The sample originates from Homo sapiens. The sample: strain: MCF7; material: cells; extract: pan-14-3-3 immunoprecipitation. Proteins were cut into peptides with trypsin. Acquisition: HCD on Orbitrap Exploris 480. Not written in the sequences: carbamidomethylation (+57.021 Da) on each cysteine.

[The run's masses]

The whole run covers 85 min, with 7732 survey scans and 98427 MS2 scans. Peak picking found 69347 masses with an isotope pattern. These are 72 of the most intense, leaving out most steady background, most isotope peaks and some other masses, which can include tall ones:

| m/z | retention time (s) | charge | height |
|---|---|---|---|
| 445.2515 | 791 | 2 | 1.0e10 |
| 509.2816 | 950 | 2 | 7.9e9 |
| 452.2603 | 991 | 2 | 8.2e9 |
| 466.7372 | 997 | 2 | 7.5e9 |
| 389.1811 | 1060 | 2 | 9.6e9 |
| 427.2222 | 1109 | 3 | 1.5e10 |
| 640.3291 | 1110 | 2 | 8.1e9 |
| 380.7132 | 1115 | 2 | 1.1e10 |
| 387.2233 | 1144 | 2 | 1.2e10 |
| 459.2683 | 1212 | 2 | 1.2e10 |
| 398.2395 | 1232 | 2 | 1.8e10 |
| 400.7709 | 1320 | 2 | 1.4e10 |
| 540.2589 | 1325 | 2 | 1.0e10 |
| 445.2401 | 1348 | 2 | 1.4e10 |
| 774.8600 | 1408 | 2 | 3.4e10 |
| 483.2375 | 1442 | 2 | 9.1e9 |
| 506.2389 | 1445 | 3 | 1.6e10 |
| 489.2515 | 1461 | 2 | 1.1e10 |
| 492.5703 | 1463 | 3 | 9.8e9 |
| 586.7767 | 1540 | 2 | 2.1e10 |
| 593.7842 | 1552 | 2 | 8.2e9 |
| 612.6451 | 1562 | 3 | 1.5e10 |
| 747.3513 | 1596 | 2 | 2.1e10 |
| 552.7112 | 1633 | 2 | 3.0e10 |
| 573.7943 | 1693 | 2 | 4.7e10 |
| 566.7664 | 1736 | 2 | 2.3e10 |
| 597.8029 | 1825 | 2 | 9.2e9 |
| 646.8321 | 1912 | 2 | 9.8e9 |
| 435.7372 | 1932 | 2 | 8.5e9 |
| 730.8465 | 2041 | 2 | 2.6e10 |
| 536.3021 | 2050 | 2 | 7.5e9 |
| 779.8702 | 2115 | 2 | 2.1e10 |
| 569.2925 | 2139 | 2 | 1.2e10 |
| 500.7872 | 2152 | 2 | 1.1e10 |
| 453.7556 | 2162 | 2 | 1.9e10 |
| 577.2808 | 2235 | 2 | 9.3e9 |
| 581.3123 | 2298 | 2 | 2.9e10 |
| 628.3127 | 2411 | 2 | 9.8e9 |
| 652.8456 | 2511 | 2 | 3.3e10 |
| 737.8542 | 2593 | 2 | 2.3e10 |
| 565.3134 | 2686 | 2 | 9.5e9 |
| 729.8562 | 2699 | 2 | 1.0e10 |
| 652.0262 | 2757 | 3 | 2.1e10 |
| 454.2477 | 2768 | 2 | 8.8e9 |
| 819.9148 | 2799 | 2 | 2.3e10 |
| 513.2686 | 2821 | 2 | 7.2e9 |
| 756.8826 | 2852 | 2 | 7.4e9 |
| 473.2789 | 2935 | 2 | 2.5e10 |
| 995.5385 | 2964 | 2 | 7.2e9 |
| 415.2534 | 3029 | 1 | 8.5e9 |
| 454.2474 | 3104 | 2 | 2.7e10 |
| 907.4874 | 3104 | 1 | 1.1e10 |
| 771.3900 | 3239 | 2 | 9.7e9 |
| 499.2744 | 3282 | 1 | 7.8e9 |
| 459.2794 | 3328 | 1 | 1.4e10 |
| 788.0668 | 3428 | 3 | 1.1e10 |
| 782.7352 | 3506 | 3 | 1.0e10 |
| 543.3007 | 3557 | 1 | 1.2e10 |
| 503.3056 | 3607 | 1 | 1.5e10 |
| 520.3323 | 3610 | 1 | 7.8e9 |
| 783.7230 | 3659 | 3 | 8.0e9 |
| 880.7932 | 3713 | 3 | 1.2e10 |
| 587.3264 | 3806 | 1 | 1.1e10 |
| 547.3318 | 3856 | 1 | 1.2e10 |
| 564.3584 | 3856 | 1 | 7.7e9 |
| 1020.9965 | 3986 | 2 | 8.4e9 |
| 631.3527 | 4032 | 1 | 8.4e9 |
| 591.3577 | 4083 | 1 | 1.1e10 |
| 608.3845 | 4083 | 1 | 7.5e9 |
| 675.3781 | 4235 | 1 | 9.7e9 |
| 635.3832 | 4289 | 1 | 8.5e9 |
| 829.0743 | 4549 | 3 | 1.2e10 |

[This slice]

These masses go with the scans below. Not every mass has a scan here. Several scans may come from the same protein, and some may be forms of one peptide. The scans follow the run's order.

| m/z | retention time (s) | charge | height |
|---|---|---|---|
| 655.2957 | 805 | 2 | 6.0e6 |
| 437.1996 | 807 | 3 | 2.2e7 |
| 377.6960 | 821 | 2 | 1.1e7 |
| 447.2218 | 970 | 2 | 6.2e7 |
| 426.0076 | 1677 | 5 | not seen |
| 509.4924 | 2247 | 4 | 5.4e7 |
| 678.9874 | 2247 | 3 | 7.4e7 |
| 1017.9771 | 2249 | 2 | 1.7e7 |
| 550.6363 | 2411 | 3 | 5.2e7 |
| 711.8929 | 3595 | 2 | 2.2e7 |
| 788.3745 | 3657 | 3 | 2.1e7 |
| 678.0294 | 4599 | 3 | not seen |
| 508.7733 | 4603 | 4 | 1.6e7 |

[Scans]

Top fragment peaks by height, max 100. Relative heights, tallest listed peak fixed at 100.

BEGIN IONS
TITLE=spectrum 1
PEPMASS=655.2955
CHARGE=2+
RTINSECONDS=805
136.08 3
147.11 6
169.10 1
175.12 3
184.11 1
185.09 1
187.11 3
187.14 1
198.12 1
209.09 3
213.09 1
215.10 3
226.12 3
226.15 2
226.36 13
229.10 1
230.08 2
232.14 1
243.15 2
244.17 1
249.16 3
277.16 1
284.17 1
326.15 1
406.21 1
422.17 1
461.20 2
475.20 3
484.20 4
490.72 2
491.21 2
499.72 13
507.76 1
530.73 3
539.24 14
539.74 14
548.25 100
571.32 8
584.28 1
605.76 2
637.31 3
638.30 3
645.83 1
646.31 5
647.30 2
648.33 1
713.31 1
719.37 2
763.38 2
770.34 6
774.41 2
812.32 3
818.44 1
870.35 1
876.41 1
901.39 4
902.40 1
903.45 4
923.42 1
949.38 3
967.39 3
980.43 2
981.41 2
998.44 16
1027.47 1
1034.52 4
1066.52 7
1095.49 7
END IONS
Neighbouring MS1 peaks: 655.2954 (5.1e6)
First choice: VDPPMGEEGNHK (99%)
From: La-related protein 1 (LARP1, Q6PKG0)
Fragment matches: 147.11 (y1); 284.17 (y2); 584.28 (y5); 770.34 (y7); 901.39 (y8); 998.44 (y9); 499.72 (y9^2+); 1095.49 (y10); 548.25 (y10^2+); 605.76 (y11^2+); 215.10 (b2); 980.43 (y9-H2O); 981.41 (y9-NH3); 490.72 (y9-H2O^2+); 491.21 (y9-NH3^2+); 539.24 (y10-H2O^2+); 539.74 (y10-NH3^2+); 187.11 (a2); 185.09 (int. DP-CO); 213.09 (int. DP); 229.10 (int. PM); 326.15 (int. PPM)
Apparently also in the isolation window: NKYEDEINKR [z=2] - 175.12 (y1); 243.15 (b2); 406.21 (b3); 774.41 (y6); 903.45 (y7); 1066.52 (y8)

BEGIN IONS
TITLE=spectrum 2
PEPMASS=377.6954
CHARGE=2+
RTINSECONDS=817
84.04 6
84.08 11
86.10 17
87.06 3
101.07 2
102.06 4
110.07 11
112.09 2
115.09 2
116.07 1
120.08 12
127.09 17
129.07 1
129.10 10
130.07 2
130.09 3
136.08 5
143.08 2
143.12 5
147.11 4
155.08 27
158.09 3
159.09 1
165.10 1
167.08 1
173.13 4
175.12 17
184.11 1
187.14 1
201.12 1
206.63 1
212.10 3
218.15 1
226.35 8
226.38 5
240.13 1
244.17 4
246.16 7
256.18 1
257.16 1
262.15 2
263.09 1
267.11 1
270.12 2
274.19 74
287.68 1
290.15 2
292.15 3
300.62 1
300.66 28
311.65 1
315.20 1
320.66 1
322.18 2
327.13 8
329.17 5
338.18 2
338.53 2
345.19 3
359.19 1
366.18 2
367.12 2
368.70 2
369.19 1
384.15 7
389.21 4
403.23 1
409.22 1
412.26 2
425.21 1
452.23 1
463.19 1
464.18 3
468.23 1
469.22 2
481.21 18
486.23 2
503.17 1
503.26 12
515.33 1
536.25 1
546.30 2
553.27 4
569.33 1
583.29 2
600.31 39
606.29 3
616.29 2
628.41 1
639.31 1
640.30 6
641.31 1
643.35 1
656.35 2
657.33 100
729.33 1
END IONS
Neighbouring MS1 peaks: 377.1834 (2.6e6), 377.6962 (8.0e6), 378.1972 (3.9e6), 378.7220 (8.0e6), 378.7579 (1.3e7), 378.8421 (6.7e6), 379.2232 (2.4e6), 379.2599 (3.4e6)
First choice: PGPNDVR (99%)
From: La-related protein 1 (LARP1, Q6PKG0)
Fragment matches: 175.12 (y1); 274.19 (y2); 389.21 (y3); 503.26 (y4); 600.31 (y5); 300.66 (y5^2+); 657.33 (y6); 329.17 (y6^2+); 155.08 (b2); 366.18 (b4); 481.21 (b5); 158.09 (y1-NH3); 256.18 (y2-H2O); 257.16 (y2-NH3); 486.23 (y4-NH3); 583.29 (y5-NH3); 292.15 (y5-NH3^2+); 640.30 (y6-NH3); 320.66 (y6-NH3^2+); 463.19 (b5-H2O); 464.18 (b5-NH3); 127.09 (a2); 338.18 (a4); 369.19 (p-NH3^2+); 184.11 (int. PN-CO); 212.10 (int. PN); 327.13 (int. PND); 384.15 (int. GPND); 87.06 (immonium N); 112.09 (immonium R-NH3)

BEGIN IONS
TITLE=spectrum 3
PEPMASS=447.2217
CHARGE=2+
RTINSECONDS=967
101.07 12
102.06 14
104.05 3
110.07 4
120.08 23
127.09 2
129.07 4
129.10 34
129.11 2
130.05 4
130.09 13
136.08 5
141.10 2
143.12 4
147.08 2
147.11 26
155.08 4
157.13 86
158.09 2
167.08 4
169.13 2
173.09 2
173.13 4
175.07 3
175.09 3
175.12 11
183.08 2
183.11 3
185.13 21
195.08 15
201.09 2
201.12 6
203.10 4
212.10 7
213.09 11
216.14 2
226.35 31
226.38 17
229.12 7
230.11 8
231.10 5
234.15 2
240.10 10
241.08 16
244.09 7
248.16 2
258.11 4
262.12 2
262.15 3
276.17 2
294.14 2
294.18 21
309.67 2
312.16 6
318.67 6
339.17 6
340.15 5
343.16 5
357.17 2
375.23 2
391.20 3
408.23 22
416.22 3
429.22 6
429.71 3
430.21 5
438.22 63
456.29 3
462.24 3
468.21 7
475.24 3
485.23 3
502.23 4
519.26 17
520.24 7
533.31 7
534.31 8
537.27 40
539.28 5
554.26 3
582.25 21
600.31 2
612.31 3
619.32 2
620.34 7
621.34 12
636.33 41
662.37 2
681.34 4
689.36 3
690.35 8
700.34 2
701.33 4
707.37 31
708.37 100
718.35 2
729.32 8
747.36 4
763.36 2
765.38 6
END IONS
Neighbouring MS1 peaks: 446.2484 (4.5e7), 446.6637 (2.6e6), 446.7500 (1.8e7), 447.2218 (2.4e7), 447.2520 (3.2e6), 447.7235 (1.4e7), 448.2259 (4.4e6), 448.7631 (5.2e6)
First choice: QEVENFK (99%)
From: La-related protein 1 (LARP1, Q6PKG0) (or a close relative)
Fragment matches: 147.11 (y1); 294.18 (y2); 408.23 (y3); 537.27 (y4); 636.33 (y5); 318.67 (y5^2+); 765.38 (y6); 258.11 (b2); 357.17 (b3); 129.10 (y1-H2O); 130.09 (y1-NH3); 276.17 (y2-H2O); 391.20 (y3-NH3); 519.26 (y4-H2O); 520.24 (y4-NH3); 619.32 (y5-NH3); 309.67 (y5-H2O^2+); 747.36 (y6-H2O); 240.10 (b2-H2O); 241.08 (b2-NH3); 339.17 (b3-H2O); 340.15 (b3-NH3); 468.21 (b4-H2O); 582.25 (b5-H2O); 729.32 (b6-H2O); 101.07 (a1); 230.11 (a2); 438.22 (p-H2O^2+); 343.16 (int. VEN); 102.06 (immonium E); 120.08 (immonium F)

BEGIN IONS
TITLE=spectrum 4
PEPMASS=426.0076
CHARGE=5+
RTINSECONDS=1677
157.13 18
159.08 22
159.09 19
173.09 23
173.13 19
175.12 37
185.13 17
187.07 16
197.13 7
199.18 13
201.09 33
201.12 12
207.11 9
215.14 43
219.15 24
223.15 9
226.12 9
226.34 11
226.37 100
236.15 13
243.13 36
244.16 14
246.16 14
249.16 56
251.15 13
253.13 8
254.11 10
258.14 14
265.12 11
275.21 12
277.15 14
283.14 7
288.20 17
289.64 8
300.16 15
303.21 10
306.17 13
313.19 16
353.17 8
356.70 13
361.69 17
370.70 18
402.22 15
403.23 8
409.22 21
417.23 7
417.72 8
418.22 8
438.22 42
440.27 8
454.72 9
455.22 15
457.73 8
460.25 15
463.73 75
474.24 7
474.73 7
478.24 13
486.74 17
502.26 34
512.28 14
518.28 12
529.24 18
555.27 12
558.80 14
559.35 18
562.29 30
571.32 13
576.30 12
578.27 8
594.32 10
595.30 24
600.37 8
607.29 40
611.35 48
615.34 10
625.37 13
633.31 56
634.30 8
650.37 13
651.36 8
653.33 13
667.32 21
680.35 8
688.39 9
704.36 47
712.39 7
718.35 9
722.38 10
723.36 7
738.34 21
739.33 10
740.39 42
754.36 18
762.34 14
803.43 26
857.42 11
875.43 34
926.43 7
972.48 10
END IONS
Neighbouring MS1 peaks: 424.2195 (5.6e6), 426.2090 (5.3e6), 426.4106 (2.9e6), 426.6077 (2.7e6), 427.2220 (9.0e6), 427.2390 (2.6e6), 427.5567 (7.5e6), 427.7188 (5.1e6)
First choice: LEDFRVDPPMGEEGNHKR (99%)
From: La-related protein 1 (LARP1, Q6PKG0)
Fragment matches: 175.12 (y1); 303.21 (y2); 440.27 (y3); 611.35 (y5); 306.17 (y5^2+); 740.39 (y6); 370.70 (y6^2+); 926.43 (y8); 463.73 (y8^2+); 529.24 (y9^2+); 243.13 (b2); 875.43 (b7); 438.22 (b7^2+); 972.48 (b8); 486.74 (b8^2+); 594.32 (y5-NH3); 722.38 (y6-H2O); 723.36 (y6-NH3); 361.69 (y6-H2O^2+); 454.72 (y8-H2O^2+); 455.22 (y8-NH3^2+); 857.42 (b7-H2O); 215.14 (a2); 518.28 (int. DFRV)

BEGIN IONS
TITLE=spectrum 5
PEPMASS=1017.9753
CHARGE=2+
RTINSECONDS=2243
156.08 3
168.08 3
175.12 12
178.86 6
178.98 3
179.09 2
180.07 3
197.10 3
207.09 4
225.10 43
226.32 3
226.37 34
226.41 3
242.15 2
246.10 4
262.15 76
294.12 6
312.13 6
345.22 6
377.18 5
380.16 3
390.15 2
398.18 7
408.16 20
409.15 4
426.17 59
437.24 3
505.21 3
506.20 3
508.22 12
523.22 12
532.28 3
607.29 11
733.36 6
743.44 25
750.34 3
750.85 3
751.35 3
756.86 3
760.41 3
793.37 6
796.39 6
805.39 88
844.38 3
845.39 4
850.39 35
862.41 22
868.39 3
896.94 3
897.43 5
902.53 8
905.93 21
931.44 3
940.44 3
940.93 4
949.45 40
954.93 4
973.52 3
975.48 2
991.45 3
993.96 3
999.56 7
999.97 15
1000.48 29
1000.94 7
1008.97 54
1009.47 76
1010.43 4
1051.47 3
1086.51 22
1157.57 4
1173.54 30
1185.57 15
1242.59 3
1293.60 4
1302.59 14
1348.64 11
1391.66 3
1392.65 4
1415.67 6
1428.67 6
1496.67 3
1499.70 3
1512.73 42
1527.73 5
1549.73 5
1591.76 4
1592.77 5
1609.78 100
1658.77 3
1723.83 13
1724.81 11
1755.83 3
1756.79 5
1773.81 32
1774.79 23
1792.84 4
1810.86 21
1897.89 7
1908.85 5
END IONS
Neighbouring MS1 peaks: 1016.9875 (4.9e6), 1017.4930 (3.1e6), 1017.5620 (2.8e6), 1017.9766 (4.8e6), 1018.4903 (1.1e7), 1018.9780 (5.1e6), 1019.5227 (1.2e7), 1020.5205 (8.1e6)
First choice: HSSNPPLESHVGWVMDSR (99%)
From: La-related protein 1 (LARP1, Q6PKG0)
Fragment matches: 175.12 (y1); 262.15 (y2); 377.18 (y3); 508.22 (y4); 607.29 (y5); 793.37 (y6); 850.39 (y7); 1173.54 (y10); 1302.59 (y11); 1415.67 (y12); 1512.73 (y13); 756.86 (y13^2+); 1609.78 (y14); 805.39 (y14^2+); 1723.83 (y15); 1810.86 (y16); 905.93 (y16^2+); 1897.89 (y17); 225.10 (b2); 312.13 (b3); 426.17 (b4); 523.22 (b5); 733.36 (b7); 862.41 (b8); 1086.51 (b10); 1185.57 (b11); 1242.59 (b12); 1428.67 (b13); 1527.73 (b14); 1658.77 (b15); 1773.81 (b16); 1591.76 (y14-H2O); 1592.77 (y14-NH3); 796.39 (y14-H2O^2+); 1792.84 (y16-H2O); 896.94 (y16-H2O^2+); 897.43 (y16-NH3^2+); 940.44 (y17-H2O^2+); 940.93 (y17-NH3^2+); 207.09 (b2-H2O); 294.12 (b3-H2O); 408.16 (b4-H2O); 409.15 (b4-NH3); 505.21 (b5-H2O); 506.20 (b5-NH3); 845.39 (b8-NH3); 1756.79 (b16-NH3); 197.10 (a2); 398.18 (a4); 1157.57 (a11); 1008.97 (p-H2O^2+); 1009.47 (p-NH3^2+); 437.24 (int. PPLE)

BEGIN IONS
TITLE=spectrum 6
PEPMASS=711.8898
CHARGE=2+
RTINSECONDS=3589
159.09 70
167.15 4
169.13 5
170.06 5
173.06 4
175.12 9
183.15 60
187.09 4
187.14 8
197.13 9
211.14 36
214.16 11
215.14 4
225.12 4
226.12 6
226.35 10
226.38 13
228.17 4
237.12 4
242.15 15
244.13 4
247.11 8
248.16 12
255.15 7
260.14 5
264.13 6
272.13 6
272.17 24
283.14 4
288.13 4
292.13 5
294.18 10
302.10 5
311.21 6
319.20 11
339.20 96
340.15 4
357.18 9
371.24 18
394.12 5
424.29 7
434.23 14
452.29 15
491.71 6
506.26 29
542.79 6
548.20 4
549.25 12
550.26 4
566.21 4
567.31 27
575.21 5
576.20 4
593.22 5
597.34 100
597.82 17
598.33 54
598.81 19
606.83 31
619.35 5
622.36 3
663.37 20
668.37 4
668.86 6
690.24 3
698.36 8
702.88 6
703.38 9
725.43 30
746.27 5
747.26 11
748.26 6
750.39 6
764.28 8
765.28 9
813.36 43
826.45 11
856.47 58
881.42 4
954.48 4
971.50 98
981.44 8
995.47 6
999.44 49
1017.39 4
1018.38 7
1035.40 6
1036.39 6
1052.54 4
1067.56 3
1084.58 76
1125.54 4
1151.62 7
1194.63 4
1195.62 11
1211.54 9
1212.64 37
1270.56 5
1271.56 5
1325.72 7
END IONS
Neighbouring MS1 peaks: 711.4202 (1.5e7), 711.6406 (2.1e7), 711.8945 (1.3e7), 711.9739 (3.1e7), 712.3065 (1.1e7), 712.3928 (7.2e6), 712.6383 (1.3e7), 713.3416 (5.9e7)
First choice: PLQIDMKPEVPR (99%)
From: La-related protein 1 (LARP1, Q6PKG0)
Fragment matches: 175.12 (y1); 272.17 (y2); 371.24 (y3); 597.34 (y5); 725.43 (y6); 856.47 (y7); 971.50 (y8); 1084.58 (y9); 542.79 (y9^2+); 1212.64 (y10); 606.83 (y10^2+); 1325.72 (y11); 663.37 (y11^2+); 211.14 (b2); 339.20 (b3); 452.29 (b4); 567.31 (b5); 698.36 (b6); 826.45 (b7); 1052.54 (b9); 1151.62 (b10); 255.15 (y2-NH3); 954.48 (y8-NH3); 1067.56 (y9-NH3); 1194.63 (y10-H2O); 1195.62 (y10-NH3); 597.82 (y10-H2O^2+); 183.15 (a2); 311.21 (a3); 424.29 (a4); 702.88 (p-H2O^2+); 703.38 (p-NH3^2+); 169.13 (int. VP-CO); 197.13 (int. VP); 214.16 (int. LQ-CO); 242.15 (int. LQ); 260.14 (int. MK); 357.18 (int. QID)

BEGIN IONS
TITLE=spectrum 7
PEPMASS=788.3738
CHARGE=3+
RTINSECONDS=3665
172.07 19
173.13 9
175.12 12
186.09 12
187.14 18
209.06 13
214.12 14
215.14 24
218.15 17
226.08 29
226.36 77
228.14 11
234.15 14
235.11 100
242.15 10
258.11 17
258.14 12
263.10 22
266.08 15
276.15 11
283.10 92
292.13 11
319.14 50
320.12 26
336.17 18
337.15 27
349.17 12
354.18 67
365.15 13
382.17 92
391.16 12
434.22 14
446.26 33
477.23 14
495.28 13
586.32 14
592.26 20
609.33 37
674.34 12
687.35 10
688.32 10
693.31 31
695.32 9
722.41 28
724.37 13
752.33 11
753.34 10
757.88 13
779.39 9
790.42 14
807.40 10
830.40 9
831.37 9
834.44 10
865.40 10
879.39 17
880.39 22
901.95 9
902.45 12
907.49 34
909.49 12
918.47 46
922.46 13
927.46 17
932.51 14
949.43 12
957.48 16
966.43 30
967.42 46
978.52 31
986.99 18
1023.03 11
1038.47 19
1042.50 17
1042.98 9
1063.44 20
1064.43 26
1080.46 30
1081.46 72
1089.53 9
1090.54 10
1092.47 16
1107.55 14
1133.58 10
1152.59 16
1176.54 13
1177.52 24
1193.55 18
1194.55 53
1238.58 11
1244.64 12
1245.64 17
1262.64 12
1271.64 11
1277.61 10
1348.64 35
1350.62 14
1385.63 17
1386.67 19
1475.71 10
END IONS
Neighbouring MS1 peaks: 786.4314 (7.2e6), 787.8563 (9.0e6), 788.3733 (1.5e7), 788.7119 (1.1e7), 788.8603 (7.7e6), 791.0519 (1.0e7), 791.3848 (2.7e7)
First choice: none found

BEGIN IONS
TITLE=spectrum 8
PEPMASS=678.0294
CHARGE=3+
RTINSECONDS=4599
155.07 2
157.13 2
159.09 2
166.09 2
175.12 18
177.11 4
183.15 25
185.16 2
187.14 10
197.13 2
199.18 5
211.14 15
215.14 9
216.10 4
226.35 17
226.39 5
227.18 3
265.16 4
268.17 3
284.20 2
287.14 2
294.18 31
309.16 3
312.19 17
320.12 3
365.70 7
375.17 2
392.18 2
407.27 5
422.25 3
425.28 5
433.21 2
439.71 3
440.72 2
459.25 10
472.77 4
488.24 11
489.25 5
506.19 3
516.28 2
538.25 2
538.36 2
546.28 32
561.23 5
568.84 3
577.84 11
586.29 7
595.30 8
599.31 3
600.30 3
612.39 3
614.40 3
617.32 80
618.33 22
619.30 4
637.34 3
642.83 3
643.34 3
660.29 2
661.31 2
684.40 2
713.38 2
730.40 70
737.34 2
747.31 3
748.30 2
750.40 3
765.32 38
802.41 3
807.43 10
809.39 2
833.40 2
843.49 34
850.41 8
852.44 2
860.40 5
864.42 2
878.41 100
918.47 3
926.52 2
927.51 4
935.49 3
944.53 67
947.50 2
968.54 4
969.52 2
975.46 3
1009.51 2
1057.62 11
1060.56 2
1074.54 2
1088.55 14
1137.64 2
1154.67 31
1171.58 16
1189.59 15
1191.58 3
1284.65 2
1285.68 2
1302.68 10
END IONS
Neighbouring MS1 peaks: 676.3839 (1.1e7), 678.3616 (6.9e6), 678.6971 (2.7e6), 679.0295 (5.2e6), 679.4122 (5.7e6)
First choice: KMDADGFLPITLIASFHR (99%)
From: La-related protein 1 (LARP1, Q6PKG0)
Fragment matches: 175.12 (y1); 459.25 (y3); 546.28 (y4); 617.32 (y5); 309.16 (y5^2+); 730.40 (y6); 365.70 (y6^2+); 843.49 (y7); 422.25 (y7^2+); 944.53 (y8); 472.77 (y8^2+); 1057.62 (y9); 1154.67 (y10); 577.84 (y10^2+); 375.17 (b3); 561.23 (b5); 765.32 (b7); 878.41 (b8); 439.71 (b8^2+); 975.46 (b9); 488.24 (b9^2+); 1088.55 (b10); 1189.59 (b11); 595.30 (b11^2+); 1302.68 (b12); 599.31 (y5-H2O); 600.30 (y5-NH3); 926.52 (y8-H2O); 927.51 (y8-NH3); 1137.64 (y10-NH3); 568.84 (y10-H2O^2+); 747.31 (b7-H2O); 748.30 (b7-NH3); 860.40 (b8-H2O); 1171.58 (b11-H2O); 586.29 (b11-H2O^2+); 642.83 (b12-H2O^2+); 852.44 (b16-NH3^2+); 850.41 (a8); 1060.56 (a10); 183.15 (int. LP-CO); 187.14 (int. IT-CO); 197.13 (int. IT-H2O); 199.18 (int. LI-CO); 211.14 (int. LP); 215.14 (int. IT); 227.18 (int. LI); 294.18 (int. PIT-H2O); 312.19 (int. PIT); 320.12 (int. DGF); 425.28 (int. LPIT); 433.21 (int. DGFL); 538.36 (int. PITLI)

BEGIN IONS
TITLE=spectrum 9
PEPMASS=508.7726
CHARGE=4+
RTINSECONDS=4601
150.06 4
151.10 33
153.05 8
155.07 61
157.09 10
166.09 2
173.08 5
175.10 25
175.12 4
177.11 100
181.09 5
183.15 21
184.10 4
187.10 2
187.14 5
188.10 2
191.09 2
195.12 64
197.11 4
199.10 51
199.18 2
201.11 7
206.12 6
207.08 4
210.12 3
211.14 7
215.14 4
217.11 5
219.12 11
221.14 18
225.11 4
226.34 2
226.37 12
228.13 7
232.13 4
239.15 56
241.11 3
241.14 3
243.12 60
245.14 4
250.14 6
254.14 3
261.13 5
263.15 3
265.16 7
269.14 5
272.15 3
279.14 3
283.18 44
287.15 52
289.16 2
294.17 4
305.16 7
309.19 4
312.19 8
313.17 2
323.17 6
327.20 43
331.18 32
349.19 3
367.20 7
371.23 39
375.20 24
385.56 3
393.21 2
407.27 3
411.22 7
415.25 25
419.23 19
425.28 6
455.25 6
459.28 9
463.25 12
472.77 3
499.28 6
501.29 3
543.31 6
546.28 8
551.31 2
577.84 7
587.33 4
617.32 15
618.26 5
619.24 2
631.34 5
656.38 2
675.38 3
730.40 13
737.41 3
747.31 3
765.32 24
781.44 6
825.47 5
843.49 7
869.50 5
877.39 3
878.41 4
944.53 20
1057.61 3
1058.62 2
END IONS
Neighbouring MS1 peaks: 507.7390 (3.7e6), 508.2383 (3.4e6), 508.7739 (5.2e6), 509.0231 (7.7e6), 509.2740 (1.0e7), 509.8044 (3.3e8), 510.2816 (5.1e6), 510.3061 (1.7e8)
Same neutral mass as scan 8, in a different charge state and at about the same time. Recurring here: scan 8's y4, y5, y6, y7, y8, y8^2+, y9 and y10^2+.
First choice: KMDADGFLPITLIASFHR (90%)
From: La-related protein 1 (LARP1, Q6PKG0)
Fragment matches: 175.12 (y1); 546.28 (y4); 617.32 (y5); 730.40 (y6); 843.49 (y7); 944.53 (y8); 472.77 (y8^2+); 1057.61 (y9); 577.84 (y10^2+); 385.56 (y10^3+); 618.26 (b6); 765.32 (b7); 878.41 (b8); 825.47 (y7-H2O); 747.31 (b7-H2O)

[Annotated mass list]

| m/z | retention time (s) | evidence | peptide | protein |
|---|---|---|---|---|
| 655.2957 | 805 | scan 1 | VDPPMGEEGNHK | LARP1 |
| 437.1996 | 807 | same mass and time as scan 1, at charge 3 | VDPPMGEEGNHK | LARP1 |
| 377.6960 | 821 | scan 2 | PGPNDVR | LARP1 |
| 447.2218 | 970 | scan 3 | QEVENFK | LARP1 (or a close relative) |
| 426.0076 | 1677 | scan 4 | LEDFRVDPPMGEEGNHKR | LARP1 |
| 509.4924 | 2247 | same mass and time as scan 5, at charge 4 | HSSNPPLESHVGWVMDSR | LARP1 |
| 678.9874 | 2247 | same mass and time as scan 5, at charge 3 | HSSNPPLESHVGWVMDSR | LARP1 |
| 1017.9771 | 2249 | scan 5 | HSSNPPLESHVGWVMDSR | LARP1 |
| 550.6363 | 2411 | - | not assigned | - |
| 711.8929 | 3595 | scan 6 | PLQIDMKPEVPR | LARP1 |
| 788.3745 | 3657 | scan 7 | not assigned | - |
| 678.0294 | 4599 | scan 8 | KMDADGFLPITLIASFHR | LARP1 |
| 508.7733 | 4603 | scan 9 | KMDADGFLPITLIASFHR | LARP1 |

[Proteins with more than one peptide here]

- Scans 1, 2, 3, 4, 5, 6, 8 and 9: 7 peptides of La-related protein 1 (LARP1, Q6PKG0). These scans cover residues 39-45, 254-265, 429-446, 704-710, 822-839 and 1021-1038 of its 1096 residues. 1 of the peptides could also come from a close relative.